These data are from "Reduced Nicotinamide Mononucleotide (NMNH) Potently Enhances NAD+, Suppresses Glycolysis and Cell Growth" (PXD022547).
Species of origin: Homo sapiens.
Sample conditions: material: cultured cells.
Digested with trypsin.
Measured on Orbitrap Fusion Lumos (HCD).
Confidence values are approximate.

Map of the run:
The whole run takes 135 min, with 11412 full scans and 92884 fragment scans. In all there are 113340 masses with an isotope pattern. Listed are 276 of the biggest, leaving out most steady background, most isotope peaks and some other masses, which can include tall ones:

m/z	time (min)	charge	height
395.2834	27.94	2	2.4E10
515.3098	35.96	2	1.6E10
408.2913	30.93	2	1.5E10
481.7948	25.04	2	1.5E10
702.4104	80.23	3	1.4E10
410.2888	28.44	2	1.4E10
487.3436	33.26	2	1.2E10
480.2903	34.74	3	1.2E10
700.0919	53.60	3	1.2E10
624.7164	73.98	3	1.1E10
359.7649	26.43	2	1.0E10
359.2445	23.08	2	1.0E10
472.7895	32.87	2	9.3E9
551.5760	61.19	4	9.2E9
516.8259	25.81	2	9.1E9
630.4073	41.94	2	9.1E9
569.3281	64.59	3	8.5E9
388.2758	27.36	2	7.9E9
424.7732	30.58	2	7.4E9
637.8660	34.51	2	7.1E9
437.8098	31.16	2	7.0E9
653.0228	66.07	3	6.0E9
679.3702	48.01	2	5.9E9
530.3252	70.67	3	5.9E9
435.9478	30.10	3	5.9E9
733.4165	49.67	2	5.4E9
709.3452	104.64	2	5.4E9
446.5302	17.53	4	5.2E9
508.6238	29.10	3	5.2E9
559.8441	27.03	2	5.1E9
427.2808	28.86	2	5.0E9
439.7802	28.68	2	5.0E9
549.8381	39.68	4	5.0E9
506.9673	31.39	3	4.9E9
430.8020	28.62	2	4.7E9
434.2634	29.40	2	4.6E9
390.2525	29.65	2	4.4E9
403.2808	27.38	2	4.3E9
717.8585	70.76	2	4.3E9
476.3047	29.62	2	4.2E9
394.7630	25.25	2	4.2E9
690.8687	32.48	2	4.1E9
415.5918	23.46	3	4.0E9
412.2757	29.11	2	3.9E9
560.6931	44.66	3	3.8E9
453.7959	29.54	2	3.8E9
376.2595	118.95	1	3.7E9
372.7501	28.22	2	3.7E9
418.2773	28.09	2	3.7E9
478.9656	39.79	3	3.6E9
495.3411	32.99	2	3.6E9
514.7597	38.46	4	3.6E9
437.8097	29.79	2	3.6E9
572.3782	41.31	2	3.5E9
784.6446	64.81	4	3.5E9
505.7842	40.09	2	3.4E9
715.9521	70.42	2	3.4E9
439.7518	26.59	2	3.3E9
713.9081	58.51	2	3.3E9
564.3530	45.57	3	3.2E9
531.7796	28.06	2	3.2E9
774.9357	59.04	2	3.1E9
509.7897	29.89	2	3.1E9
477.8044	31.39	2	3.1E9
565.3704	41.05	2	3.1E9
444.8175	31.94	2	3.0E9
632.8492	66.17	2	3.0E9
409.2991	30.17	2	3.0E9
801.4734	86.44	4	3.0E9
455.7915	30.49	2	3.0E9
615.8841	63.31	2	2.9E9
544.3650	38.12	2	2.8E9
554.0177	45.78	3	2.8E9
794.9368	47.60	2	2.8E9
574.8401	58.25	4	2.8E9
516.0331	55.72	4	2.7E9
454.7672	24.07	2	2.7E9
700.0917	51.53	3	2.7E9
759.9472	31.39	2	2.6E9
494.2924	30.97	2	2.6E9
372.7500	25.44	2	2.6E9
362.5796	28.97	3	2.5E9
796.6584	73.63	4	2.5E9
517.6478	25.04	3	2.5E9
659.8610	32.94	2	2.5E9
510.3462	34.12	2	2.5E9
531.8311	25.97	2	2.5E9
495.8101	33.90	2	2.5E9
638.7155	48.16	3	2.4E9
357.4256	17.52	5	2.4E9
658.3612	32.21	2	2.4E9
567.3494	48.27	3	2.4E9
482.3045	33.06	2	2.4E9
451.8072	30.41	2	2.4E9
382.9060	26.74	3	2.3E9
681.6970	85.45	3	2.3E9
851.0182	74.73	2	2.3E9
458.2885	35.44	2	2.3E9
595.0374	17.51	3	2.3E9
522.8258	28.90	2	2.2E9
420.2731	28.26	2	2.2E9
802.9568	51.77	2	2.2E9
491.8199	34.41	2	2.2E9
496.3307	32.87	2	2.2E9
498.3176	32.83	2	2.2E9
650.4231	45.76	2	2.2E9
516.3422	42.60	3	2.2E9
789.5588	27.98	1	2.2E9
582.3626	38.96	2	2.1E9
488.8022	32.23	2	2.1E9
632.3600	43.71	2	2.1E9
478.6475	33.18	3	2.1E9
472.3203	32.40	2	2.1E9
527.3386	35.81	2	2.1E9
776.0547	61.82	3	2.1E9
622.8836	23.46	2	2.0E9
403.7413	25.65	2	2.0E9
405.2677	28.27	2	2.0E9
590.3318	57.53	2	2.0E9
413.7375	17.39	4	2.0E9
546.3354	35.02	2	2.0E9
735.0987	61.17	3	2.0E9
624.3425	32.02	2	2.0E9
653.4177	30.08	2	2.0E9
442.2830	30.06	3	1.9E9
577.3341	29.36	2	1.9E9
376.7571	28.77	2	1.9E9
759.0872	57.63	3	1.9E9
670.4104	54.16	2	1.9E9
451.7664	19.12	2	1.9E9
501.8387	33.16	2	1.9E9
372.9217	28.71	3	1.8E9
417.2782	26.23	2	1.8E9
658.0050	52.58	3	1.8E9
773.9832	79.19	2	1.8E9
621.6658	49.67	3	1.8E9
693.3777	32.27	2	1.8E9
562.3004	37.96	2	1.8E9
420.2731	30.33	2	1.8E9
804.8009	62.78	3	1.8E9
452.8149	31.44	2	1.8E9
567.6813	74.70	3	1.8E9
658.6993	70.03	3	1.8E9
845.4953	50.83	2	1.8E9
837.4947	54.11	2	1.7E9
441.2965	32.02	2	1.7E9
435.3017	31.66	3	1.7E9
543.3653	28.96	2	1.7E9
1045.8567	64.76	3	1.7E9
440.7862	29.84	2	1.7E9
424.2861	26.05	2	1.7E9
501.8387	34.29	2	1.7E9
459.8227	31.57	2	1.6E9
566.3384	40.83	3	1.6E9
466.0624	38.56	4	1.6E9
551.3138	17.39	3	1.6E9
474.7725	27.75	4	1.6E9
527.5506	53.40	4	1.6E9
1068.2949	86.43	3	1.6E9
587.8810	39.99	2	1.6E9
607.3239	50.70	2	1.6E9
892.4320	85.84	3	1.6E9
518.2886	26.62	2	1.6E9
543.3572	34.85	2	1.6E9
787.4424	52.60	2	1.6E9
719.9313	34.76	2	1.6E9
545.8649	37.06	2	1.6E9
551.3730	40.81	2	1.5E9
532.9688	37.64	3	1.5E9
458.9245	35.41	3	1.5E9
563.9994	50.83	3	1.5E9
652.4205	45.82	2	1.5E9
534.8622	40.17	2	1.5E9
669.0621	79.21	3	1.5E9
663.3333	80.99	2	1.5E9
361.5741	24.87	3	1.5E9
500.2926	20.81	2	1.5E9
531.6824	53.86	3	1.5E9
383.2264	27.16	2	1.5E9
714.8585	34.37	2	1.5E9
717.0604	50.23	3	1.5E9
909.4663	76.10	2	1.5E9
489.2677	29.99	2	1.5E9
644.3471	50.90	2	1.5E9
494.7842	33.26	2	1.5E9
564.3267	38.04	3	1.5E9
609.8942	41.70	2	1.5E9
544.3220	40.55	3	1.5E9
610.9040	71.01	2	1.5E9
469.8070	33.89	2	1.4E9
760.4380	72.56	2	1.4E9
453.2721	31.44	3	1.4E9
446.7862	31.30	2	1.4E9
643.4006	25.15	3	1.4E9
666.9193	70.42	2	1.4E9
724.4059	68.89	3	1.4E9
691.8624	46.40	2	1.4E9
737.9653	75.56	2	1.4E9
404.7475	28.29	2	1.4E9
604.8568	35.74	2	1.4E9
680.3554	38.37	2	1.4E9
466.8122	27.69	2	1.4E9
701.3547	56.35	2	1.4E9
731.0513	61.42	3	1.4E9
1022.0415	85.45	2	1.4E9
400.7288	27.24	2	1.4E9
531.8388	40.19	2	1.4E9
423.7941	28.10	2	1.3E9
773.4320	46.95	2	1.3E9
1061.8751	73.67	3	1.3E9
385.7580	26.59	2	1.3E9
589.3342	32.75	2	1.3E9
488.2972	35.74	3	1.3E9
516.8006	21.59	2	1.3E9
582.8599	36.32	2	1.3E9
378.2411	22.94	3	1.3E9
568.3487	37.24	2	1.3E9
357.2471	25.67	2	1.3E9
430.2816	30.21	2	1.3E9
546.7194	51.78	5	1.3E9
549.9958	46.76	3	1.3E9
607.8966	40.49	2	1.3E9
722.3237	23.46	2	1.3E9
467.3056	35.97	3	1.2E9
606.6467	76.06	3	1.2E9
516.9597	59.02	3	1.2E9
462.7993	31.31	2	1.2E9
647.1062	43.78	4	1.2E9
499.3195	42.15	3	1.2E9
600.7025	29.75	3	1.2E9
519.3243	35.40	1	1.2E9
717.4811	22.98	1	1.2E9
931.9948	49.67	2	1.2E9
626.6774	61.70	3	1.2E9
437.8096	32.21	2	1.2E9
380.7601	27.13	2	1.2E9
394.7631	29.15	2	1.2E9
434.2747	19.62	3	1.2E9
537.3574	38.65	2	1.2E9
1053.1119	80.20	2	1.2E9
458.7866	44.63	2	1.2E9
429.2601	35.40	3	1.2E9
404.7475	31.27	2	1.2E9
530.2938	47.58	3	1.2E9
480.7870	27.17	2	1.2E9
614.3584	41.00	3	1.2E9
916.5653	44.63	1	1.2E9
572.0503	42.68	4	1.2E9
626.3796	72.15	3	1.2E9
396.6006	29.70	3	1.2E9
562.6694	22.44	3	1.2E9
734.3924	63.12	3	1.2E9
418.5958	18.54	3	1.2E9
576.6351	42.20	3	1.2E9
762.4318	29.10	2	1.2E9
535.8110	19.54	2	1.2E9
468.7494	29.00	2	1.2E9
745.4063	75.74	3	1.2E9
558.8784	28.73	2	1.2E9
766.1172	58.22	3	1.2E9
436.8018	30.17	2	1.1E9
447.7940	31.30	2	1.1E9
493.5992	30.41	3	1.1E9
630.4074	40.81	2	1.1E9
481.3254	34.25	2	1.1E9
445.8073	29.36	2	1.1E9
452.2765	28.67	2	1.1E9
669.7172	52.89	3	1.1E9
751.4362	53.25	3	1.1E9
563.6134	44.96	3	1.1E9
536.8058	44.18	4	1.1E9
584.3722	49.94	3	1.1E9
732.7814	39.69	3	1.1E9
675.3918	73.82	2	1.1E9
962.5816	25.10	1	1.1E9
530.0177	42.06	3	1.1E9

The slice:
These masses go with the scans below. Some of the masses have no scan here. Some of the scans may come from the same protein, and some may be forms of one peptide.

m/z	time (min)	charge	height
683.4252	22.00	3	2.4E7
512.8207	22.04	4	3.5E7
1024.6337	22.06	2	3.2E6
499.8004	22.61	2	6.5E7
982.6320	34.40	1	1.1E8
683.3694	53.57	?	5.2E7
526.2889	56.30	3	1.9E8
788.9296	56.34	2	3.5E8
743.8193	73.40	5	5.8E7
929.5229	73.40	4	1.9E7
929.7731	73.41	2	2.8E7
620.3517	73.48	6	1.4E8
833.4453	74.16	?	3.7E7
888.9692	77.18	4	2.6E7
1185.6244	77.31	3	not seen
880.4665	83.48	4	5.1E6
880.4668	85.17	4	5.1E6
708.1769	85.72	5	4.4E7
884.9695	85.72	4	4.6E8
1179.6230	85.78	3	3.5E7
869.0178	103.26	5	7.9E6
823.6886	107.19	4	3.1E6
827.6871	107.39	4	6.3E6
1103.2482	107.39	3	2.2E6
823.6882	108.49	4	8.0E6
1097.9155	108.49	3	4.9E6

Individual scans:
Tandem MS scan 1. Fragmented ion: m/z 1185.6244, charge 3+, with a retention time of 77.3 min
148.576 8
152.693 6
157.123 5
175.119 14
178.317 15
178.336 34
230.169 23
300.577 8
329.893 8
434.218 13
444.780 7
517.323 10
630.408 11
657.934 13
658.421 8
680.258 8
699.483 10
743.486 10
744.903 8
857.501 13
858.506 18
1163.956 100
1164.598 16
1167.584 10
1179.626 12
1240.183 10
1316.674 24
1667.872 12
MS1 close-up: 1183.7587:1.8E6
Best match: (tmt)-SSILLDVK(tmt)PWDDETDM(ox)AK(tmt)LEEC(cam)VR at M+2
Confidence in the match: good
Assignments: 175.119 is y1; 230.169 is whole tag; 434.218 is y3; 517.323 is b3; 630.408 is b4; 657.934 is b8^2+; 743.486 is b5; 858.506 is b6

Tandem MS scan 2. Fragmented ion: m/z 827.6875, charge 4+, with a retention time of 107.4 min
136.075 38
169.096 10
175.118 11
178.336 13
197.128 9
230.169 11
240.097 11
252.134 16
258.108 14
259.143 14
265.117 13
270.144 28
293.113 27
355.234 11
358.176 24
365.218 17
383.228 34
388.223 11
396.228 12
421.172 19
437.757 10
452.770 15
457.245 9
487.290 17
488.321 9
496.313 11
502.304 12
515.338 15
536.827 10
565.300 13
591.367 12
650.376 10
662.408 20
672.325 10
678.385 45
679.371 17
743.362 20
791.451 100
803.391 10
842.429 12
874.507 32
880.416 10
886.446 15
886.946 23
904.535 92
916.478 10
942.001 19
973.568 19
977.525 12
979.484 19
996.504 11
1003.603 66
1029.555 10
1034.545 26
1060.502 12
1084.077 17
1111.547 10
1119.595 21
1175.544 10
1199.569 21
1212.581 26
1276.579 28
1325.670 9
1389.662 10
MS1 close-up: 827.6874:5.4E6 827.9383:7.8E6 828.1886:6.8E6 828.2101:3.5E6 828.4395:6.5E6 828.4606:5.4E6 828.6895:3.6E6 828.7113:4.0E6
Best match: (tmt)-LTAFELVYEQIPATLITDSMVAAAM(ox)AHR
Confidence in the match: firm
Assignments: 136.075 is Imm-Y; 175.118 is y1; 230.169 is whole tag; 252.134 is int PAT-H2O; 270.144 is int PAT; 383.228 is int IPAT; 421.172 is int YEQ; 496.313 is int PATLI; 515.338 is b3; 662.408 is b4; 672.325 is y6; 743.362 is y7; 791.451 is b5; 842.429 is y8; 886.446 is y17^2+; 886.946 is y17^2+ isotope; 904.535 is b6; 996.504 is y10-CH4SO; 1003.603 is b7; 1060.502 is y10; 1212.581 is y12-CH4SO; 1276.579 is y12; 1325.670 is y13-CH4SO; 1389.662 is y13
Probable second peptide in the scan: (tmt)-NMAEQIIQEIYSQIQSK(tmt) (3+, m/z 827.79): 591.367 is y3; 803.391 is b5; 916.478 is b6; 1029.555 is b7

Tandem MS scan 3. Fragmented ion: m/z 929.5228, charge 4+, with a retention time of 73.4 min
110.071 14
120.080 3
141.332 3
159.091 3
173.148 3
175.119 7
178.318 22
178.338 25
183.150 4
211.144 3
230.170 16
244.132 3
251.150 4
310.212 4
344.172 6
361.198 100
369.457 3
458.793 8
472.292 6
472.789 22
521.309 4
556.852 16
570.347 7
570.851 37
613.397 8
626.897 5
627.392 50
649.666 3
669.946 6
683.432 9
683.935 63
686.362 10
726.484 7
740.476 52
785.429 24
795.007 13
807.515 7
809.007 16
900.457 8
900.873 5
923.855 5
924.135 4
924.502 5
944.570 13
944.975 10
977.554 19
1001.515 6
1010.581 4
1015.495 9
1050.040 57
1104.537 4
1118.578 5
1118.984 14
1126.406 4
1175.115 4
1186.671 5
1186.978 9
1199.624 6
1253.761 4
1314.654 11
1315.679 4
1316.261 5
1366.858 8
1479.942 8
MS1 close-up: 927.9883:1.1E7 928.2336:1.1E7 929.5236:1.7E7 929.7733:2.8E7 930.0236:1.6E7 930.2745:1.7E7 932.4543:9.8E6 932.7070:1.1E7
Best match: (tmt)-GYK(tmt)HPVLLLHPLGGWTK(tmt)DDDVPLDWR
Confidence in the match: firm
Assignments: 110.071 is Imm-H; 159.091 is Imm-W; 175.119 is y1; 183.150 is int PL-CO; 211.144 is int PL; 230.170 is whole tag; 251.150 is int LH; 310.212 is int PVL; 344.172 is y2-NH3; 361.198 is y2; 472.789 is b4^2+; 570.851 is b6^2+; 627.392 is b7^2+; 683.935 is b8^2+; 686.362 is y5; 740.476 is b9^2+; 785.429 is y6; 807.515 is b3; 809.007 is b10^2+; 900.457 is y7; 900.873 is b18^3+; 924.502 is y22^3+; 944.570 is b4; 944.975 is y14^2+; 977.554 is b20^3+; 1001.515 is y15^2+; 1010.581 is b21^3+; 1015.495 is y8; 1050.040 is y16^2+; 1118.578 is y17^2+; 1175.115 is y18^2+; 1366.858 is b8; 1479.942 is b9

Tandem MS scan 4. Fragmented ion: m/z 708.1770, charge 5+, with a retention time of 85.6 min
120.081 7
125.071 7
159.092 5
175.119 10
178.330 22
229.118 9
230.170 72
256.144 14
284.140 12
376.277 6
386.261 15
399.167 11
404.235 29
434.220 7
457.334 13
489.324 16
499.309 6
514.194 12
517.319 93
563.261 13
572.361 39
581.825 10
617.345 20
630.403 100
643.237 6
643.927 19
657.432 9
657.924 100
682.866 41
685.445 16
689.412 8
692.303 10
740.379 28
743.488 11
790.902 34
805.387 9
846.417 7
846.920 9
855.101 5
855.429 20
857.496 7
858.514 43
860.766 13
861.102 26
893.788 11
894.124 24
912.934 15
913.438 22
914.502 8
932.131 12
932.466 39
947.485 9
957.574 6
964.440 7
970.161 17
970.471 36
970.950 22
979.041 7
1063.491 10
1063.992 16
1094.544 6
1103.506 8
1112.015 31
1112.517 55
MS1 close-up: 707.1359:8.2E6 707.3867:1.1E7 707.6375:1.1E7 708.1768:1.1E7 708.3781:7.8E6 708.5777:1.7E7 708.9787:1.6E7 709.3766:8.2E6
Best match: (tmt)-SSILLDVK(tmt)PWDDETDMAK(tmt)LEEC(cam)VR
Confidence in the match: firm
Assignments: 159.092 is Imm-W; 175.119 is y1; 229.118 is int LD; 230.170 is whole tag; 256.144 is int PW-CO; 284.140 is int PW; 399.167 is int PWD; 404.235 is b2; 434.220 is y3; 457.334 is int VK(tmt); 489.324 is a3; 499.309 is b3-H2O; 514.194 is int PWDD; 517.319 is b3; 563.261 is y4; 572.361 is int DVK(tmt); 581.825 is y7^2+; 617.345 is y8^2+; 630.403 is b4; 643.237 is int PWDDE; 657.924 is b8^2+; 682.866 is y9^2+; 685.445 is int LDVK(tmt); 692.303 is y5; 740.379 is y10^2+; 743.488 is b5; 790.902 is y11^2+; 805.387 is y6; 846.417 is y12-H2O^2+; 846.920 is y12-H2O^2+ isotope; 855.429 is y12^2+; 858.514 is b6; 860.766 is y17^3+; 861.102 is y17^3+ isotope; 893.788 is y18^3+; 894.124 is y18^3+ isotope; 912.934 is y13^2+; 913.438 is y13^2+ isotope; 932.131 is y19^3+; 957.574 is b7; 979.041 is b13^2+; 1063.491 is y15^2+; 1063.992 is y15^2+ isotope; 1103.506 is y16-NH3^2+; 1112.015 is y16^2+; 1112.517 is y16^2+ isotope

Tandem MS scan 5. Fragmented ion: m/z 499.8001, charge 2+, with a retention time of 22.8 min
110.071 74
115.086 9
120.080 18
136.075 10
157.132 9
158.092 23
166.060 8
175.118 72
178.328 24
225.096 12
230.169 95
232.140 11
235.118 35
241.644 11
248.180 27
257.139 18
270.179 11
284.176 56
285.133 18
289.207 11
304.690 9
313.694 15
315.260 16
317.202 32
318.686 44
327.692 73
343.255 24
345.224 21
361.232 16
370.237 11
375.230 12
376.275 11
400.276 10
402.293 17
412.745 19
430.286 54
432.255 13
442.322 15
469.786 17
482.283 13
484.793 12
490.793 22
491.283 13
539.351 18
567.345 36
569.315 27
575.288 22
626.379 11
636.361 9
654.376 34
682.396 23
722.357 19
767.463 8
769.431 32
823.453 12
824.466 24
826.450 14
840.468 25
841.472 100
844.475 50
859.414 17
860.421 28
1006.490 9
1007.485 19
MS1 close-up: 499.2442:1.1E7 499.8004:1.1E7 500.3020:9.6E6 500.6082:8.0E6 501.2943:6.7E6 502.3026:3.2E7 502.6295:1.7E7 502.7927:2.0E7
Best match: (tmt)-SLHSLGR
Confidence in the match: firm
Assignments: 110.071 is Imm-H; 158.092 is y1-NH3; 175.118 is y1; 225.096 is int HS; 230.169 is whole tag; 232.140 is y2; 289.207 is a1; 317.202 is b1; 318.686 is b4-H2O^2+; 327.692 is b4^2+; 345.224 is y3; 375.230 is b5-H2O^2+; 402.293 is a2; 412.745 is b6^2+; 430.286 is b2; 432.255 is y4; 490.793 is parent-H2O^2+; 491.283 is parent-NH3^2+; 539.351 is a3; 567.345 is b3; 569.315 is y5; 626.379 is a4; 636.361 is b4-H2O; 654.376 is b4; 682.396 is y6; 767.463 is b5

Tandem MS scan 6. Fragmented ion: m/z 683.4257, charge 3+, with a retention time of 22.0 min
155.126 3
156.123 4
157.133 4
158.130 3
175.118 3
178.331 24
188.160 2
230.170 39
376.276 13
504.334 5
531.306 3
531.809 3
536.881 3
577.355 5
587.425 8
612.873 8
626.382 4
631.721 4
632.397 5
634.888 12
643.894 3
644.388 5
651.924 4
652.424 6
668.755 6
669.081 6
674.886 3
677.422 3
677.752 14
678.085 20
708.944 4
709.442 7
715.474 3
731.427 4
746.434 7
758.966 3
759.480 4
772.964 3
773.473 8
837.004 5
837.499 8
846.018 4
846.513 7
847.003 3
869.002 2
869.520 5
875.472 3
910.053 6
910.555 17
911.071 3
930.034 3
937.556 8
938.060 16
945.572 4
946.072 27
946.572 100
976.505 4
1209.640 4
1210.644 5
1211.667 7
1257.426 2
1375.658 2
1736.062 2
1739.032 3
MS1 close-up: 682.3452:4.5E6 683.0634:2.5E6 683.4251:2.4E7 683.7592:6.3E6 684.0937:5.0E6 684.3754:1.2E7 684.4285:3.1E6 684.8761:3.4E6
Best match: (tmt)-K(tmt)QK(tmt)TENQQK(tmt)
Confidence in the match: firm
Assignments: 230.170 is whole tag; 376.276 is y1; 504.334 is y2; 536.881 is b3^2+; 587.425 is b1; 632.397 is y3; 651.924 is b5^2+; 652.424 is b5^2+ isotope; 677.422 is parent-H2O^3+; 677.752 is parent-NH3^3+; 678.085 is parent-NH3^3+ isotope; 708.944 is b6^2+; 709.442 is b6^2+ isotope; 715.474 is b2; 731.427 is y8^2+; 746.434 is y4; 772.964 is b7^2+; 837.004 is b8^2+; 837.499 is b8^2+ isotope; 875.472 is y5

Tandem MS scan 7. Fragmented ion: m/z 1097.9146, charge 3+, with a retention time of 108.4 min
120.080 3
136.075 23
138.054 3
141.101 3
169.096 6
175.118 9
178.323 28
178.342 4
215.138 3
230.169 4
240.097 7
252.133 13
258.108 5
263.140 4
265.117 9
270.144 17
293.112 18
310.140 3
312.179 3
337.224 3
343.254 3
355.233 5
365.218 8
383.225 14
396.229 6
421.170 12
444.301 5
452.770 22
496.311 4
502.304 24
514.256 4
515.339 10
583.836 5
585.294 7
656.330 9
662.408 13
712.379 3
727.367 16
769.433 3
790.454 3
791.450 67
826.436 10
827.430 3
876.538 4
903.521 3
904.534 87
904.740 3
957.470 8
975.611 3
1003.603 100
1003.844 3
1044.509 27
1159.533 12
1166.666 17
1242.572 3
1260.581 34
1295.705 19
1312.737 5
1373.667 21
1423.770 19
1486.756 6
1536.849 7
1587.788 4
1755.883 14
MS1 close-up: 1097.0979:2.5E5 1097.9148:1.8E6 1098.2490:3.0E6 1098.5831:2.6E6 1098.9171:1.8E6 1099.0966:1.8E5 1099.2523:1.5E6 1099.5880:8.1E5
Compared with scan 2, the neutral mass is about 16.00 Da lighter. Recurring here: that scan's b3, b4, b5, b6, b7 and y1. Moved by the same mass: scan 2's y6 to 656.330, y7 to 727.367, y8 to 826.436, y10 to 1044.509, y12 to 1260.581.
Best match: (tmt)-LTAFELVYEQIPATLITDSMVAAAMAHR
Confidence in the match: firm
Assignments: 120.080 is Imm-F; 136.075 is Imm-Y; 141.101 is int PA-CO; 169.096 is int PA; 175.118 is y1; 215.138 is int TL; 230.169 is whole tag; 240.097 is int EQ-H2O; 252.133 is int PAT-H2O; 258.108 is int EQ; 263.140 is int VY; 265.117 is int YE-CO; 270.144 is int PAT; 293.112 is int YE; 312.179 is y2; 343.254 is b1; 421.170 is int YEQ; 444.301 is b2; 496.311 is int PATLI; 514.256 is y4; 515.339 is b3; 585.294 is y5; 656.330 is y6; 662.408 is b4; 727.367 is y7; 791.450 is b5; 826.436 is y8; 876.538 is a6; 904.534 is b6; 957.470 is y9; 975.611 is a7; 1003.603 is b7; 1044.509 is y10; 1159.533 is y11; 1166.666 is b8; 1242.572 is y12-H2O; 1260.581 is y12; 1295.705 is b9; 1373.667 is y13; 1423.770 is b10; 1486.756 is y14; 1536.849 is b11; 1587.788 is y15; 1755.883 is y17

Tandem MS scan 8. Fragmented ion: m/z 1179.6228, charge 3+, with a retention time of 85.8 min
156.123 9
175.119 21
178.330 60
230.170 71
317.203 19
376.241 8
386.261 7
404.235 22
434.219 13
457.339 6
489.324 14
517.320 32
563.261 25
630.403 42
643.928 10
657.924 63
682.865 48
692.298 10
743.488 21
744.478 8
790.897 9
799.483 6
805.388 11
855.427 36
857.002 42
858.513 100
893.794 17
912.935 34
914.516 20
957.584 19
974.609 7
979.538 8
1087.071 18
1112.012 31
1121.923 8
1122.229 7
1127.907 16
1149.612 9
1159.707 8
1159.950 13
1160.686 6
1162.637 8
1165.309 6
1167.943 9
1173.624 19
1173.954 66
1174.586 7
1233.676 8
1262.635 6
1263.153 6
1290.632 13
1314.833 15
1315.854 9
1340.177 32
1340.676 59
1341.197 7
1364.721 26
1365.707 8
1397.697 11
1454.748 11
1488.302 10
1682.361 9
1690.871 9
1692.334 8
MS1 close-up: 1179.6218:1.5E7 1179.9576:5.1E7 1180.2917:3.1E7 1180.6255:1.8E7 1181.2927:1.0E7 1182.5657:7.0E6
The same neutral mass as scan 4, at another charge and at about the same time. Recurring here: scan 4's y4, y5, y6, y9^2+, y11^2+, y12^2+, y13^2+ and y16^2+.
Best match: (tmt)-SSILLDVK(tmt)PWDDETDMAK(tmt)LEEC(cam)VR
Confidence in the match: firm
Assignments: 175.119 is y1; 230.170 is whole tag; 317.203 is b1; 376.241 is a2; 404.235 is b2; 434.219 is y3; 489.324 is a3; 517.320 is b3; 563.261 is y4; 630.403 is b4; 657.924 is b8^2+; 682.865 is y9^2+; 692.298 is y5; 743.488 is b5; 790.897 is y11^2+; 799.483 is b10^2+; 805.388 is y6; 855.427 is y12^2+; 857.002 is b11^2+; 858.513 is b6; 912.935 is y13^2+; 914.516 is b12^2+; 957.584 is b7; 1087.071 is b15^2+; 1112.012 is y16^2+; 1162.637 is y7; 1173.624 is parent-H2O^3+; 1173.954 is parent-NH3^3+; 1233.676 is y8; 1290.632 is y17^2+; 1314.833 is b8; 1340.177 is y18^2+; 1340.676 is y18^2+ isotope; 1364.721 is y9; 1397.697 is y19^2+

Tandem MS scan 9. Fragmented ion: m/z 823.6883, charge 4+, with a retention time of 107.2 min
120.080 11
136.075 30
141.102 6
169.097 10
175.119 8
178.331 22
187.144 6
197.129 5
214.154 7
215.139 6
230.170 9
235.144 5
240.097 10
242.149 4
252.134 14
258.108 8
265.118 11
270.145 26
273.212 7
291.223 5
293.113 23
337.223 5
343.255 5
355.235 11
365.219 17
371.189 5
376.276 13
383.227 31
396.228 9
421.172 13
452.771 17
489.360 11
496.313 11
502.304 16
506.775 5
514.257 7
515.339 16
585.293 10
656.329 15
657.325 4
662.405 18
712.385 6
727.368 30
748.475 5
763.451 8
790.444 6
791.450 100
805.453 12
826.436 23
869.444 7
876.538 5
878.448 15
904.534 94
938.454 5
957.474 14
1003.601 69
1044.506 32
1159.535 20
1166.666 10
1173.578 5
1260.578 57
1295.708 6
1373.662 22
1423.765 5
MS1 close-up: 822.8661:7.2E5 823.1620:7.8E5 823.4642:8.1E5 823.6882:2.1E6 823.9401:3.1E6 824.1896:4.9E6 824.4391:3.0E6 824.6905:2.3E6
Same neutral mass as scan 7, in a different charge state. The peaks in common include that scan's y6, y7, y8, y9, y10, y11, y12 and y13.
Best match: (tmt)-LTAFELVYEQIPATLITDSMVAAAMAHR
Confidence in the match: firm
Assignments: 120.080 is Imm-F; 136.075 is Imm-Y; 141.102 is int PA-CO; 169.097 is int PA; 175.119 is y1; 187.144 is int TL-CO; 197.129 is int TL-H2O; 214.154 is int QI-CO; 215.139 is int TL; 230.170 is whole tag; 240.097 is int EQ-H2O; 242.149 is int QI; 252.134 is int PAT-H2O; 258.108 is int EQ; 265.118 is int YE-CO; 270.145 is int PAT; 293.113 is int YE; 343.255 is b1; 383.227 is int IPAT; 421.172 is int YEQ; 496.313 is int PATLI; 514.257 is y4; 515.339 is b3; 585.293 is y5; 656.329 is y6; 662.405 is b4; 727.368 is y7; 763.451 is a5; 791.450 is b5; 826.436 is y8; 869.444 is y17-H2O^2+; 876.538 is a6; 878.448 is y17^2+; 904.534 is b6; 957.474 is y9; 1003.601 is b7; 1044.506 is y10; 1159.535 is y11; 1166.666 is b8; 1260.578 is y12; 1295.708 is b9; 1373.662 is y13; 1423.765 is b10

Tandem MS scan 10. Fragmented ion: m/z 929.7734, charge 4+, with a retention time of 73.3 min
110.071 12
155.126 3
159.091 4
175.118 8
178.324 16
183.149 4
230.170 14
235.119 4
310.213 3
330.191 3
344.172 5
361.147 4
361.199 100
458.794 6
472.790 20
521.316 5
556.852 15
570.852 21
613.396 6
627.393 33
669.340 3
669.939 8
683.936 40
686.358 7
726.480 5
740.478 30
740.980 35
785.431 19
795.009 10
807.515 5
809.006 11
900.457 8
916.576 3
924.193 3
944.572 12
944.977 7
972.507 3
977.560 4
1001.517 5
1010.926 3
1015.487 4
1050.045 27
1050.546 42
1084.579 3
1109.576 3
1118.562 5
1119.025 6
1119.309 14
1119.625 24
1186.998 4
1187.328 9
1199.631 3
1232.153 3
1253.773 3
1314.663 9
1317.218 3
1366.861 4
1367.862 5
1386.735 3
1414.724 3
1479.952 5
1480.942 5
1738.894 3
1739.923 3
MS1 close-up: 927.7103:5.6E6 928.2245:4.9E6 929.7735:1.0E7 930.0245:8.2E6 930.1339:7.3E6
Best match: (tmt)-GYK(tmt)HPVLLLHPLGGWTK(tmt)DDDVPLDWR at M+1
Confidence in the match: firm
Assignments: 110.071 is Imm-H; 159.091 is Imm-W; 175.118 is y1; 230.170 is whole tag; 235.119 is int HP; 310.213 is int PVL; 344.172 is y2-NH3; 361.199 is y2; 472.790 is b4^2+; 521.316 is b5^2+; 570.852 is b6^2+; 627.393 is b7^2+; 669.340 is y5-NH3; 683.936 is b8^2+; 686.358 is y5; 740.478 is b9^2+; 740.980 is b9^2+ isotope; 785.431 is y6; 807.515 is b3; 809.006 is b10^2+; 900.457 is y7; 916.576 is a4; 944.572 is b4; 944.977 is y14^2+; 977.560 is b20^3+; 1001.517 is y15^2+; 1015.487 is y8; 1050.045 is y16^2+; 1050.546 is y16^2+ isotope; 1109.576 is y17-H2O^2+; 1253.773 is b7; 1366.861 is b8; 1367.862 is b8 isotope; 1479.952 is b9; 1480.942 is b9 isotope

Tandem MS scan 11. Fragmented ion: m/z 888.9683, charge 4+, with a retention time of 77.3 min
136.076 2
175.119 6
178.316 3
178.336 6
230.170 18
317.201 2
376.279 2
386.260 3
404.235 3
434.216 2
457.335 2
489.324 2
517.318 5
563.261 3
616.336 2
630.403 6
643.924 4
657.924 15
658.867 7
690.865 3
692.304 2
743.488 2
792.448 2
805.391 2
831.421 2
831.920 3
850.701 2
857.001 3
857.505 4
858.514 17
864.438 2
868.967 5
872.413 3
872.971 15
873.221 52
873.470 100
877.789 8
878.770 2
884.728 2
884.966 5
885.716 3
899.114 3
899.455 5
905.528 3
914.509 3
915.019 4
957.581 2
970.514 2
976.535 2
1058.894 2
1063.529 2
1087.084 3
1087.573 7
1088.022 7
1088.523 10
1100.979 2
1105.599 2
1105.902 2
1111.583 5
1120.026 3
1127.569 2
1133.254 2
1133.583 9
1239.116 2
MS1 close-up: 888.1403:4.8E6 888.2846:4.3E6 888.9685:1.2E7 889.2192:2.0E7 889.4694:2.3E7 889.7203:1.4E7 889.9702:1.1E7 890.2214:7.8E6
Relative to scan 4, this peptide measures about 16.00 Da heavier. The peaks in common include scan 4's b6, b7, b8^2+, y1, y3, y4, y5 and y6. Shifted by that mass, divided by the ion's charge: that scan's y9^2+ to 690.865, y16^2+ to 1120.026, y18^3+ to 899.114.
Best match: (tmt)-SSILLDVK(tmt)PWDDETDM(ox)AK(tmt)LEEC(cam)VR
Confidence in the match: firm
Assignments: 175.119 is y1; 230.170 is whole tag; 317.201 is b1; 404.235 is b2; 434.216 is y3; 489.324 is a3; 517.318 is b3; 563.261 is y4; 630.403 is b4; 657.924 is b8^2+; 658.867 is y9-CH4SO^2+; 690.865 is y9^2+; 692.304 is y5; 743.488 is b5; 805.391 is y6; 857.001 is b11^2+; 857.505 is b11^2+ isotope; 858.514 is b6; 872.971 is parent-CH4SO^4+; 873.221 is parent-CH4SO^4+ isotope; 873.470 is parent-CH4SO^4+ 2nd isotope; 899.114 is y18^3+; 899.455 is y18^3+ isotope; 914.509 is b12^2+; 915.019 is b12^2+ isotope; 957.581 is b7; 970.514 is b13-NH3^2+; 1087.084 is b15^2+; 1088.022 is y16-CH4SO^2+; 1088.523 is y16-CH4SO^2+ isotope; 1120.026 is y16^2+

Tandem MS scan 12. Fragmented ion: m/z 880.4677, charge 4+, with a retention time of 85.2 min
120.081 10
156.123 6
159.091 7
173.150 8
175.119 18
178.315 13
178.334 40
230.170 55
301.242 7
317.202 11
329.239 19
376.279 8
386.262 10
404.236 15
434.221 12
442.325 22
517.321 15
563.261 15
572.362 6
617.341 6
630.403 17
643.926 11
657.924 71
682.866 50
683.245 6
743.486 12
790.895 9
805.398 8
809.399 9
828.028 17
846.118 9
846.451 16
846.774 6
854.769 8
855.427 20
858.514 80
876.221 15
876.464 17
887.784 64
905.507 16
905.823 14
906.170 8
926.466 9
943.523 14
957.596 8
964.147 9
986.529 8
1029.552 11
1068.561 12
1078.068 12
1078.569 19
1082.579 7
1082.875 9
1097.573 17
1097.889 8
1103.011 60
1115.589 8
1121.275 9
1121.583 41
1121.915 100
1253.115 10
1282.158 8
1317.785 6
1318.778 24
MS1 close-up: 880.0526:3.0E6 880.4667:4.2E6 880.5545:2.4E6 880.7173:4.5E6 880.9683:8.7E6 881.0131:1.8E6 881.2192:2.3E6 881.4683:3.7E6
Best match: (tmt)-SSILLDVK(tmt)PWD(-h2o)DETDMAK(tmt)LEEC(cam)VR
Confidence in the match: tentative
Other possibilities: (tmt)-SSILLDVK(tmt)PWDD(-h2o)ETDMAK(tmt)LEEC(cam)VR - tentative
The peaks do not settle the modification site.
Assignments (top candidate): 159.091 is Imm-W; 175.119 is y1; 230.170 is whole tag; 317.202 is b1; 404.236 is b2; 434.221 is y3; 517.321 is b3; 563.261 is y4; 572.362 is int DVK(tmt); 617.341 is y8^2+; 630.403 is b4; 657.924 is b8^2+; 682.866 is y9^2+; 743.486 is b5; 790.895 is y11^2+; 805.398 is y6; 854.769 is y17^3+; 855.427 is y12^2+; 858.514 is b6; 876.221 is parent-NH3^4+; 876.464 is parent-NH3^4+ isotope; 887.784 is y18^3+; 905.507 is b12^2+; 957.596 is b7; 1078.068 is b15^2+; 1078.569 is b15^2+ isotope; 1082.579 is b22^3+; 1103.011 is y16^2+; 1115.589 is b23^3+

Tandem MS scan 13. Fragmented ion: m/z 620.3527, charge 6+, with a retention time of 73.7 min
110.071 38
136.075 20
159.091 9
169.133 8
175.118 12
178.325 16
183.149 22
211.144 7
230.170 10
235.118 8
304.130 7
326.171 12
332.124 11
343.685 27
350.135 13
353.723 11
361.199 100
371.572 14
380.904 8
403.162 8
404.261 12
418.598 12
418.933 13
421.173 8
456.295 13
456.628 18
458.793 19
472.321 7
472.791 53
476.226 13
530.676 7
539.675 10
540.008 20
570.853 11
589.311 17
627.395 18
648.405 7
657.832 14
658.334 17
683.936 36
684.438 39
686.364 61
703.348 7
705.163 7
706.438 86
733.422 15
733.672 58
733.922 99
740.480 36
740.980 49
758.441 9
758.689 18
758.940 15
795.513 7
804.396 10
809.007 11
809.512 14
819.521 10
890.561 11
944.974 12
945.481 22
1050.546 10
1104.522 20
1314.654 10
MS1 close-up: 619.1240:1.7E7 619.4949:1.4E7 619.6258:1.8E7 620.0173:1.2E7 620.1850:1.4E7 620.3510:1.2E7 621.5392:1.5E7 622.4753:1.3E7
Best match: (tmt)-GYK(tmt)HPVLLLHPLGGWTK(tmt)DDDVPLDWR at M+2
Confidence in the match: firm
Assignments: 110.071 is Imm-H; 136.075 is Imm-Y; 159.091 is Imm-W; 175.118 is y1; 183.149 is int PL-CO; 211.144 is int PL; 230.170 is whole tag; 235.118 is int HP; 326.171 is int PLD; 343.685 is y5^2+; 361.199 is y2; 380.904 is b6^3+; 404.261 is b3^2+; 418.598 is b7^3+; 418.933 is b7^3+ isotope; 456.295 is b8^3+; 456.628 is b8^3+ isotope; 472.791 is b4^2+; 476.226 is y3; 539.675 is b10^3+; 540.008 is b10^3+ isotope; 570.853 is b6^2+; 589.311 is y4; 627.395 is b7^2+; 683.936 is b8^2+; 684.438 is b8^2+ isotope; 686.364 is y5; 703.348 is int K(tmt)DDD; 740.480 is b9^2+; 740.980 is b9^2+ isotope; 809.007 is b10^2+; 809.512 is b10^2+ isotope; 944.974 is y14^2+; 945.481 is y14^2+ isotope

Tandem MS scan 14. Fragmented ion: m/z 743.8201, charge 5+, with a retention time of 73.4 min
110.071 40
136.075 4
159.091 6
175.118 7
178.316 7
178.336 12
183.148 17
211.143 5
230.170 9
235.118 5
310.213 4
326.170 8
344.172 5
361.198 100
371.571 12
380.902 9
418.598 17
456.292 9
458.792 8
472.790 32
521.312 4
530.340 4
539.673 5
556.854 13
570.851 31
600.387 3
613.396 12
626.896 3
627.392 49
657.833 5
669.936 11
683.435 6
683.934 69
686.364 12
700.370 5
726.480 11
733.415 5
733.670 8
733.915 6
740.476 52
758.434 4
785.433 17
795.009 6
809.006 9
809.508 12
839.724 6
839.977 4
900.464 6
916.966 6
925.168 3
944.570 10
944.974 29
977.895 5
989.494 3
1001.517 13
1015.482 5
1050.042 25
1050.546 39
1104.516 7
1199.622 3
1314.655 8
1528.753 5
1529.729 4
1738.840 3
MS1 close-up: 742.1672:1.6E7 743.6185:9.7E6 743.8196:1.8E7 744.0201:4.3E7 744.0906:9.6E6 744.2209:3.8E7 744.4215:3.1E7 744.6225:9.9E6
The same neutral mass as scan 3, at another charge and at about the same time. The peaks in common include scan 3's y2, y5, y6, y7, y8, y14^2+, y15^2+ and y16^2+.
Best match: (tmt)-GYK(tmt)HPVLLLHPLGGWTK(tmt)DDDVPLDWR
Confidence in the match: firm
Assignments: 110.071 is Imm-H; 136.075 is Imm-Y; 159.091 is Imm-W; 175.118 is y1; 183.148 is int PL-CO; 211.143 is int PL; 230.170 is whole tag; 235.118 is int HP; 310.213 is int PVL; 326.170 is int PLD; 344.172 is y2-NH3; 361.198 is y2; 380.902 is b6^3+; 418.598 is b7^3+; 456.292 is b8^3+; 472.790 is b4^2+; 521.312 is b5^2+; 539.673 is b10^3+; 570.851 is b6^2+; 627.392 is b7^2+; 683.934 is b8^2+; 686.364 is y5; 700.370 is y16^3+; 740.476 is b9^2+; 785.433 is y6; 809.006 is b10^2+; 809.508 is b10^2+ isotope; 900.464 is y7; 944.570 is b4; 944.974 is y14^2+; 1001.517 is y15^2+; 1015.482 is y8; 1050.042 is y16^2+; 1050.546 is y16^2+ isotope

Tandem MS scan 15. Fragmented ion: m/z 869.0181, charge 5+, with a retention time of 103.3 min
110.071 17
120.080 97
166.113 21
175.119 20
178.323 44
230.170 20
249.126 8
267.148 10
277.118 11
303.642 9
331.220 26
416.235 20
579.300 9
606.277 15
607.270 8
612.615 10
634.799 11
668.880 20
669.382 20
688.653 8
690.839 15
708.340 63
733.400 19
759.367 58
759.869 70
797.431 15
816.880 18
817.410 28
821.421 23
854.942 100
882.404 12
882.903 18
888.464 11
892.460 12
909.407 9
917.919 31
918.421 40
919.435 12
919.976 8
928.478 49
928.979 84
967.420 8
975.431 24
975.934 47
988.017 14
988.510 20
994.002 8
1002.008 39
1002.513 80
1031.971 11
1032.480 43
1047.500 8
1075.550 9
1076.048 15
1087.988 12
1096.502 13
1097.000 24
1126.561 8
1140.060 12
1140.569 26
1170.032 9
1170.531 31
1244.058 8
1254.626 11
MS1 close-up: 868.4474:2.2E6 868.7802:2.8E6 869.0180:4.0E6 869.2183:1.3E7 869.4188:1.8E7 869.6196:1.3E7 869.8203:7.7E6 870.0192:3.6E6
Best match: (tmt)-ADYEIASK(tmt)EQDFFFELDAMDHLQSFIADC(cam)DRR
Confidence in the match: firm
Assignments: 110.071 is Imm-H; 120.080 is Imm-F; 166.113 is y2^2+; 175.119 is y1; 230.170 is whole tag; 277.118 is int FE; 303.642 is y4^2+; 331.220 is y2; 416.235 is b2; 579.300 is b3; 606.277 is y4; 668.880 is b8^2+; 669.382 is b8^2+ isotope; 690.839 is y11^2+; 708.340 is b4; 733.400 is b9^2+; 759.367 is y12^2+; 759.869 is y12^2+ isotope; 797.431 is b10^2+; 816.880 is y13^2+; 821.421 is b5; 854.942 is b11^2+; 882.404 is y14^2+; 882.903 is y14^2+ isotope; 892.460 is b6; 909.407 is y15-NH3^2+; 917.919 is y15^2+; 918.421 is y15^2+ isotope; 928.478 is b12^2+; 928.979 is b12^2+ isotope; 975.431 is y16^2+; 975.934 is y16^2+ isotope; 1002.008 is b13^2+; 1002.513 is b13^2+ isotope; 1031.971 is y17^2+; 1075.550 is b14^2+; 1076.048 is b14^2+ isotope; 1087.988 is y18-NH3^2+; 1096.502 is y18^2+; 1097.000 is y18^2+ isotope; 1140.060 is b15^2+; 1140.569 is b15^2+ isotope; 1170.032 is y19^2+

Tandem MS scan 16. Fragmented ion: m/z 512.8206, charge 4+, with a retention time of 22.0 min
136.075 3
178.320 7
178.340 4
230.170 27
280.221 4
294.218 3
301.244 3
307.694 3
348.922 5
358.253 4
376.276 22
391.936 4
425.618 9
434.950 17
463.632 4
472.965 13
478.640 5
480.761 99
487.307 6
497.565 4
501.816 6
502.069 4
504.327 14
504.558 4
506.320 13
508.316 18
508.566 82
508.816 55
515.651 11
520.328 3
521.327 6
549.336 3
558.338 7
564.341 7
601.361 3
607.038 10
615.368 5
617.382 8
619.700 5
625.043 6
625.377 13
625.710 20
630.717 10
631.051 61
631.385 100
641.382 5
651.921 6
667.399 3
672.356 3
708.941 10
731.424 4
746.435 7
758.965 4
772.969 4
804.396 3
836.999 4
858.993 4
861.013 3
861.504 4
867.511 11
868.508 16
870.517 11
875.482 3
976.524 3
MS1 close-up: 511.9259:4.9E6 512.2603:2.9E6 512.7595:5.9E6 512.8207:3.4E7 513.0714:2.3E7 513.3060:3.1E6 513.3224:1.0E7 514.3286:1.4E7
Same neutral mass as scan 6, at another charge and at about the same time. Shared peaks include scan 6's b6^2+, b7^2+, b8^2+, y1, y2, y4, y5 and y8^2+.
Best match: (tmt)-K(tmt)QK(tmt)TENQQK(tmt)
Confidence in the match: firm
Assignments: 230.170 is whole tag; 294.218 is b1^2+; 358.253 is b2^2+; 376.276 is y1; 391.936 is b4^3+; 434.950 is b5^3+; 472.965 is b6^3+; 487.307 is y2-NH3; 504.327 is y2; 508.316 is parent-H2O^4+; 508.566 is parent-NH3^4+; 508.816 is parent-NH3^4+ isotope; 515.651 is b7^3+; 558.338 is b8^3+; 615.368 is y3-NH3; 651.921 is b5^2+; 667.399 is y7^2+; 708.941 is b6^2+; 731.424 is y8^2+; 746.435 is y4; 772.969 is b7^2+; 836.999 is b8^2+; 875.482 is y5; 976.524 is y6

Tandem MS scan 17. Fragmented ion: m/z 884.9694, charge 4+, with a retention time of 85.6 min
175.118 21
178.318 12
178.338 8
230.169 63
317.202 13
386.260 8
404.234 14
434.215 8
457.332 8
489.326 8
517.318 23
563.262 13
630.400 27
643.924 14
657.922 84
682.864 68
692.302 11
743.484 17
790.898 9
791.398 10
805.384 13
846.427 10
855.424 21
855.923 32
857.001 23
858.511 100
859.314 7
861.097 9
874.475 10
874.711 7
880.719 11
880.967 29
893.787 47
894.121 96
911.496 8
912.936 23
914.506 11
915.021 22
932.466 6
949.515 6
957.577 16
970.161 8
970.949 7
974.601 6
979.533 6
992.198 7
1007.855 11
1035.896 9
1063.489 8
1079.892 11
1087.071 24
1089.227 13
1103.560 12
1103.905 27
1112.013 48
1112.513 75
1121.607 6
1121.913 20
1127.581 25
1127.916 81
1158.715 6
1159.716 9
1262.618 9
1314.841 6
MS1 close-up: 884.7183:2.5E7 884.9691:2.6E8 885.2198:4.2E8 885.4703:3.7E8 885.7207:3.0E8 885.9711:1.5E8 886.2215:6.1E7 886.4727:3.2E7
The same neutral mass as scan 4, in a different charge state and at about the same time. The peaks in common include that scan's y6, y9^2+, y11^2+, y12^2+, y13^2+, y15^2+, y16^2+ and y18^3+.
Best match: (tmt)-SSILLDVK(tmt)PWDDETDMAK(tmt)LEEC(cam)VR
Confidence in the match: firm
Assignments: 175.118 is y1; 230.169 is whole tag; 317.202 is b1; 404.234 is b2; 434.215 is y3; 457.332 is int VK(tmt); 489.326 is a3; 517.318 is b3; 563.262 is y4; 630.400 is b4; 657.922 is b8^2+; 682.864 is y9^2+; 692.302 is y5; 743.484 is b5; 790.898 is y11^2+; 791.398 is y11^2+ isotope; 805.384 is y6; 855.424 is y12^2+; 855.923 is y12^2+ isotope; 857.001 is b11^2+; 858.511 is b6; 880.719 is parent-NH3^4+; 880.967 is parent-NH3^4+ isotope; 893.787 is y18^3+; 894.121 is y18^3+ isotope; 911.496 is b18^3+; 912.936 is y13^2+; 914.506 is b12^2+; 957.577 is b7; 992.198 is b20^3+; 1063.489 is y15^2+; 1087.071 is b15^2+; 1112.013 is y16^2+; 1112.513 is y16^2+ isotope; 1314.841 is b8

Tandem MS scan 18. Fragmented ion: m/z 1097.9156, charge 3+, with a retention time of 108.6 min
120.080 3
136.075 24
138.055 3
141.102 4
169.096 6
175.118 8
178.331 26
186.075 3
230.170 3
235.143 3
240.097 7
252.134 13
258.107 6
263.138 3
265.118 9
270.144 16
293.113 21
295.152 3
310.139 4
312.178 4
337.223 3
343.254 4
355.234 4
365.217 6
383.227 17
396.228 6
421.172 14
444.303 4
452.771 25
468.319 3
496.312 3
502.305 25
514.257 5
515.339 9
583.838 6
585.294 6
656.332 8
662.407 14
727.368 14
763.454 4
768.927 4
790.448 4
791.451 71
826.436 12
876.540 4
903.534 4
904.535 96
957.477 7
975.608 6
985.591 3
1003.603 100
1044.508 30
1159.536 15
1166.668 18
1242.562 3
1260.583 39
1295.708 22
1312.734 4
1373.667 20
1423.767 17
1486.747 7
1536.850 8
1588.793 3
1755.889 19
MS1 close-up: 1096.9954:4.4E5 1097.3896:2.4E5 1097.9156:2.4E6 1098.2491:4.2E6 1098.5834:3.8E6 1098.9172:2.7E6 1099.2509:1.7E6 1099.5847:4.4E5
The same neutral mass as scan 9, in a different charge state. The peaks in common include that scan's y6, y7, y8, y9, y10, y11, y12 and y13.
Best match: (tmt)-LTAFELVYEQIPATLITDSMVAAAMAHR
Confidence in the match: firm
Assignments: 120.080 is Imm-F; 136.075 is Imm-Y; 141.102 is int PA-CO; 169.096 is int PA; 175.118 is y1; 230.170 is whole tag; 235.143 is int VY-CO; 240.097 is int EQ-H2O; 252.134 is int PAT-H2O; 258.107 is int EQ; 263.138 is int VY; 265.118 is int YE-CO; 270.144 is int PAT; 293.113 is int YE; 295.152 is y2-NH3; 312.178 is y2; 343.254 is b1; 383.227 is int IPAT; 421.172 is int YEQ; 444.303 is b2; 496.312 is int PATLI; 514.257 is y4; 515.339 is b3; 585.294 is y5; 656.332 is y6; 662.407 is b4; 727.368 is y7; 763.454 is a5; 791.451 is b5; 826.436 is y8; 876.540 is a6; 904.535 is b6; 957.477 is y9; 975.608 is a7; 985.591 is b7-H2O; 1003.603 is b7; 1044.508 is y10; 1159.536 is y11; 1166.668 is b8; 1242.562 is y12-H2O; 1260.583 is y12; 1295.708 is b9; 1373.667 is y13; 1423.767 is b10; 1486.747 is y14; 1536.850 is b11; 1755.889 is y17

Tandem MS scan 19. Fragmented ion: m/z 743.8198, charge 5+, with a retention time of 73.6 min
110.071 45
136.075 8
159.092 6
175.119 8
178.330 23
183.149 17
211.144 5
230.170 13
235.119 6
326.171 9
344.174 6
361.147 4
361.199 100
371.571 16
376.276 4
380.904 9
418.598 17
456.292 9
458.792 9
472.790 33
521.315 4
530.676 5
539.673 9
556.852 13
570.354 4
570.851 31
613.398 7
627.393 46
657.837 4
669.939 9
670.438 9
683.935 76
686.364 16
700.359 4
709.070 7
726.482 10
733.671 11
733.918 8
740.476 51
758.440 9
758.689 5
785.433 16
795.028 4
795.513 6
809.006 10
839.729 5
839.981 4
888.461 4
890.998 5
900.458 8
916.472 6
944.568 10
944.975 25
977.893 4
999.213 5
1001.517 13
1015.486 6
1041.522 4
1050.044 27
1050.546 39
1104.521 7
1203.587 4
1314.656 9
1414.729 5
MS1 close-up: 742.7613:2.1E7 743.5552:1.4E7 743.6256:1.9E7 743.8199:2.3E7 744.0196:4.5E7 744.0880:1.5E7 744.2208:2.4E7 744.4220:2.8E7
The same neutral mass as scan 3, in a different charge state and at about the same time. Shared peaks include that scan's y2, y5, y6, y7, y8, y14^2+, y15^2+ and y16^2+.
Best match: (tmt)-GYK(tmt)HPVLLLHPLGGWTK(tmt)DDDVPLDWR
Confidence in the match: firm
Assignments: 110.071 is Imm-H; 136.075 is Imm-Y; 159.092 is Imm-W; 175.119 is y1; 183.149 is int PL-CO; 211.144 is int PL; 230.170 is whole tag; 235.119 is int HP; 326.171 is int PLD; 344.174 is y2-NH3; 361.199 is y2; 380.904 is b6^3+; 418.598 is b7^3+; 456.292 is b8^3+; 472.790 is b4^2+; 521.315 is b5^2+; 539.673 is b10^3+; 570.851 is b6^2+; 627.393 is b7^2+; 683.935 is b8^2+; 686.364 is y5; 700.359 is y16^3+; 740.476 is b9^2+; 785.433 is y6; 809.006 is b10^2+; 900.458 is y7; 916.472 is y13^2+; 944.568 is b4; 944.975 is y14^2+; 1001.517 is y15^2+; 1015.486 is y8; 1041.522 is y16-NH3^2+; 1050.044 is y16^2+; 1050.546 is y16^2+ isotope

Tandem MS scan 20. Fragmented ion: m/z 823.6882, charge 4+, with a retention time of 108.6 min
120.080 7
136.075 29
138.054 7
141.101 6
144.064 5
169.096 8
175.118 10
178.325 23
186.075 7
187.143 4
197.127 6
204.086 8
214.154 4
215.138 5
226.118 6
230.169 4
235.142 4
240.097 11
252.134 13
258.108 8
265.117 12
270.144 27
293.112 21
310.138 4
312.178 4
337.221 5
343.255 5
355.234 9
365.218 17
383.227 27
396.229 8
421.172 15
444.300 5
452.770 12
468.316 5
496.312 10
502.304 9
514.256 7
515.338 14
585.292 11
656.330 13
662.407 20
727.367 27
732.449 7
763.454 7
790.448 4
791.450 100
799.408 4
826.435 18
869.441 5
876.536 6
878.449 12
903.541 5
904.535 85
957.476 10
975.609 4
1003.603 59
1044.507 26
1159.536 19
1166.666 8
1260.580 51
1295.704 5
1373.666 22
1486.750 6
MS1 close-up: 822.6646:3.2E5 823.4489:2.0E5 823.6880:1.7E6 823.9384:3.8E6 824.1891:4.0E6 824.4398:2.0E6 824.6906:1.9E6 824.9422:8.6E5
The same precursor as scan 9. Shared peaks include that scan's y7, y8, y9, y10, y11, y12, y13 and y17^2+.
Best match: (tmt)-LTAFELVYEQIPATLITDSMVAAAMAHR
Confidence in the match: firm
Assignments: 120.080 is Imm-F; 136.075 is Imm-Y; 141.101 is int PA-CO; 169.096 is int PA; 175.118 is y1; 187.143 is int TL-CO; 197.127 is int TL-H2O; 215.138 is int TL; 230.169 is whole tag; 240.097 is int EQ-H2O; 252.134 is int PAT-H2O; 258.108 is int EQ; 265.117 is int YE-CO; 270.144 is int PAT; 293.112 is int YE; 312.178 is y2; 343.255 is b1; 383.227 is int IPAT; 421.172 is int YEQ; 444.300 is b2; 496.312 is int PATLI; 514.256 is y4; 515.338 is b3; 585.292 is y5; 656.330 is y6; 662.407 is b4; 727.367 is y7; 763.454 is a5; 791.450 is b5; 826.435 is y8; 869.441 is y17-H2O^2+; 876.536 is a6; 878.449 is y17^2+; 904.535 is b6; 957.476 is y9; 975.609 is a7; 1003.603 is b7; 1044.507 is y10; 1159.536 is y11; 1166.666 is b8; 1260.580 is y12; 1295.704 is b9; 1373.666 is y13; 1486.750 is y14

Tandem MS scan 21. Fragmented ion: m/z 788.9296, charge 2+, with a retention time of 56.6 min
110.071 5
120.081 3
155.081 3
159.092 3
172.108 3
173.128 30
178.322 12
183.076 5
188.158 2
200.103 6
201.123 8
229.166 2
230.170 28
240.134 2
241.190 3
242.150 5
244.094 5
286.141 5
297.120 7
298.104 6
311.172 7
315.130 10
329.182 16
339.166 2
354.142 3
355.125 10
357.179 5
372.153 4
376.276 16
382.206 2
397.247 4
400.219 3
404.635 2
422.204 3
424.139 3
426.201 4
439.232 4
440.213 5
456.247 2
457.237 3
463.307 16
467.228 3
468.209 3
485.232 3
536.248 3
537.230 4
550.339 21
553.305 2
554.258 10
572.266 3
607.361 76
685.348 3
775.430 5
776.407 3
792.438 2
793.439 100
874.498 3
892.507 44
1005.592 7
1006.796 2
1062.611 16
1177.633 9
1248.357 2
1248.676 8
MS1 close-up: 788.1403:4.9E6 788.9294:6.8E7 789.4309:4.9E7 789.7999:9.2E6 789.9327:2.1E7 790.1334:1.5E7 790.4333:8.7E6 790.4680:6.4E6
Best match: SIQADGLVWGSSK(tmt)
Confidence in the match: firm
Assignments: 159.092 is Imm-W; 172.108 is int QA-CO; 173.128 is a2; 200.103 is int QA; 201.123 is b2; 230.170 is whole tag; 242.150 is int IQ; 244.094 is int ADG; 286.141 is int DGL; 311.172 is b3-H2O; 315.130 is int QAD; 329.182 is b3; 357.179 is int ADGL; 372.153 is int QADG; 376.276 is y1; 382.206 is b4-H2O; 400.219 is b4; 463.307 is y2; 550.339 is y3; 554.258 is b6-H2O; 572.266 is b6; 607.361 is y4; 685.348 is b7; 775.430 is y5-H2O; 776.407 is y5-NH3; 793.439 is y5; 874.498 is y6-H2O; 892.507 is y6; 1005.592 is y7; 1062.611 is y8; 1177.633 is y9; 1248.676 is y10

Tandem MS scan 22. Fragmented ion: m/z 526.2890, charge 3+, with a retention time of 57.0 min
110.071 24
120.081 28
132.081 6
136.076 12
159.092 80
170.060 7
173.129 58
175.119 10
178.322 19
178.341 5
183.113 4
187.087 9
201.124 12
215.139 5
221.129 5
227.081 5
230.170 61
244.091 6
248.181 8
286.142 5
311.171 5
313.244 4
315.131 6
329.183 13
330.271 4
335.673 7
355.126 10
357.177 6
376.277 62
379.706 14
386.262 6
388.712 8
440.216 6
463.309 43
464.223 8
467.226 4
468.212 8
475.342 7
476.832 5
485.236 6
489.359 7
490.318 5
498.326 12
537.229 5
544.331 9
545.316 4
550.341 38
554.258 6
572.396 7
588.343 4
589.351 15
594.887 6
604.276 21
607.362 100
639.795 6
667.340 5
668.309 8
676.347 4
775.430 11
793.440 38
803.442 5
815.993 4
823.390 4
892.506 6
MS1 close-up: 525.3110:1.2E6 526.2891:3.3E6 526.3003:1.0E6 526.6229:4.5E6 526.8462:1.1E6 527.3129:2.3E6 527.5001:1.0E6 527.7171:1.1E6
The same neutral mass as scan 21, in a different charge state and at about the same time. Recurring here: that scan's b2, b3, y1, y2, y3, y4, y5 and y6.
Best match: SIQADGLVWGSSK(tmt)
Confidence in the match: firm
Assignments: 159.092 is Imm-W; 173.129 is a2; 183.113 is b2-H2O; 201.124 is b2; 230.170 is whole tag; 244.091 is int ADG; 286.142 is int DGL; 311.171 is b3-H2O; 315.131 is int QAD; 329.183 is b3; 357.177 is int ADGL; 376.277 is y1; 388.712 is y5-NH3^2+; 463.309 is y2; 550.341 is y3; 554.258 is b6-H2O; 589.351 is y4-H2O; 607.362 is y4; 667.340 is b7-H2O; 775.430 is y5-H2O; 793.440 is y5; 892.506 is y6

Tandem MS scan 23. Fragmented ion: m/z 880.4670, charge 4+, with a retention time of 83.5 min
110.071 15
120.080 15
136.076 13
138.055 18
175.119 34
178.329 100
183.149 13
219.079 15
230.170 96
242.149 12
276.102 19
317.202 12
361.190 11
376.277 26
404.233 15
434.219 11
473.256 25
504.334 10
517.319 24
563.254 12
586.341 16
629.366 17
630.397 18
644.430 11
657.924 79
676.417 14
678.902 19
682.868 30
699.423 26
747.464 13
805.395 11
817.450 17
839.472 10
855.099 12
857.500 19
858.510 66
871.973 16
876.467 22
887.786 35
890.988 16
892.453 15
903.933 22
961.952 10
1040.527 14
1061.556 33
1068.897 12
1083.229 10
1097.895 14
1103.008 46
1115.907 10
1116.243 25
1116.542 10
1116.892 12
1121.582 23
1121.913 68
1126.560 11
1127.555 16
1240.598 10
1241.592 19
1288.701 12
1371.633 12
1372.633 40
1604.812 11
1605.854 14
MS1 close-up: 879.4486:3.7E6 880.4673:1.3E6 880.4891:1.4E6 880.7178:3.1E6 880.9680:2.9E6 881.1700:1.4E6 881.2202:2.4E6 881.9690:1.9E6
Best match: (tmt)-SSILLDVK(tmt)PWDD(-h2o)ETDMAK(tmt)LEEC(cam)VR
Confidence in the match: speculative
Other possibilities: (tmt)-SSILLDVK(tmt)PWDDETD(-h2o)MAK(tmt)LEEC(cam)VR - speculative; (tmt)-SSILLDVK(tmt)PWDDET(-h2o)DMAK(tmt)LEEC(cam)VR - speculative; (tmt)-SSILLDVK(tmt)PWDDE(-h2o)TDMAK(tmt)LEEC(cam)VR - speculative
The peaks do not settle the modification site.
Assignments (top candidate): 175.119 is y1; 230.170 is whole tag; 317.202 is b1; 404.233 is b2; 434.219 is y3; 517.319 is b3; 563.254 is y4; 630.397 is b4; 657.924 is b8^2+; 682.868 is y9^2+; 805.395 is y6; 858.510 is b6; 887.786 is y18^3+; 903.933 is y13^2+; 1103.008 is y16^2+

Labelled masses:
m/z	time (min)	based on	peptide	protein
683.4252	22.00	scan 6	(tmt)-K(tmt)QK(tmt)TENQQK(tmt)	PAPSS2
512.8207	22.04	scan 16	(tmt)-K(tmt)QK(tmt)TENQQK(tmt)	PAPSS2
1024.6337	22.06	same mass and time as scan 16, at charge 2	(tmt)-K(tmt)QK(tmt)TENQQK(tmt)	PAPSS2
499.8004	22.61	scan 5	(tmt)-SLHSLGR	MRI1
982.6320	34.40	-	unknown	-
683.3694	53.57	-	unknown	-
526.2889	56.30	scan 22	SIQADGLVWGSSK(tmt)	EEF1B2
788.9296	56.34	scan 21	SIQADGLVWGSSK(tmt)	EEF1B2
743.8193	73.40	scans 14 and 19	(tmt)-GYK(tmt)HPVLLLHPLGGWTK(tmt)DDDVPLDWR	PAPSS2
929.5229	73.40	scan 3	(tmt)-GYK(tmt)HPVLLLHPLGGWTK(tmt)DDDVPLDWR	PAPSS2
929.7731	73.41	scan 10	(tmt)-GYK(tmt)HPVLLLHPLGGWTK(tmt)DDDVPLDWR at M+1	PAPSS2
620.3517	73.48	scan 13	(tmt)-GYK(tmt)HPVLLLHPLGGWTK(tmt)DDDVPLDWR at M+2	PAPSS2
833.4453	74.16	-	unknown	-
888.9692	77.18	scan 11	(tmt)-SSILLDVK(tmt)PWDDETDM(ox)AK(tmt)LEEC(cam)VR	EEF1B2
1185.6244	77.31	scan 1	(tmt)-SSILLDVK(tmt)PWDDETDM(ox)AK(tmt)LEEC(cam)VR at M+2	EEF1B2
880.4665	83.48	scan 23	(tmt)-SSILLDVK(tmt)PWDD(-h2o)ETDMAK(tmt)LEEC(cam)VR (site uncertain)	EEF1B2
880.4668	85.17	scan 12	(tmt)-SSILLDVK(tmt)PWD(-h2o)DETDMAK(tmt)LEEC(cam)VR (site uncertain)	EEF1B2
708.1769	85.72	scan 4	(tmt)-SSILLDVK(tmt)PWDDETDMAK(tmt)LEEC(cam)VR	EEF1B2
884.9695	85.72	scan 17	(tmt)-SSILLDVK(tmt)PWDDETDMAK(tmt)LEEC(cam)VR	EEF1B2
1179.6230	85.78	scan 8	(tmt)-SSILLDVK(tmt)PWDDETDMAK(tmt)LEEC(cam)VR	EEF1B2
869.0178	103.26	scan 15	(tmt)-ADYEIASK(tmt)EQDFFFELDAMDHLQSFIADC(cam)DRR	LUC7L2
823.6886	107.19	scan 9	(tmt)-LTAFELVYEQIPATLITDSMVAAAMAHR	MRI1
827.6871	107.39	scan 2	(tmt)-LTAFELVYEQIPATLITDSMVAAAM(ox)AHR	MRI1
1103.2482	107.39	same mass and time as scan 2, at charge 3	(tmt)-LTAFELVYEQIPATLITDSMVAAAM(ox)AHR	MRI1
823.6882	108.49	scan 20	(tmt)-LTAFELVYEQIPATLITDSMVAAAMAHR	MRI1
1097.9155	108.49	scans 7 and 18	(tmt)-LTAFELVYEQIPATLITDSMVAAAMAHR	MRI1

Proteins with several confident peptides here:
- Scans 1, 4, 8, 11, 12, 17, 21, 22 and 23: 2 peptides of Elongation factor 1-beta (EEF1B2, P24534). These scans cover residues 140-176 of its 225 residues.
- Scans 2, 5, 7, 9, 18 and 20: 2 peptides of Methylthioribose-1-phosphate isomerase (MRI1, Q9BV20). These scans cover residues 187-193 and 211-238 of its 369 residues.
- Scans 3, 6, 10, 13, 14, 16 and 19: 2 peptides of Bifunctional 3'-phosphoadenosine 5'-phosphosulfate synthase 2 (PAPSS2, O95340). These scans cover residues 6-14 and 433-458 of its 614 residues.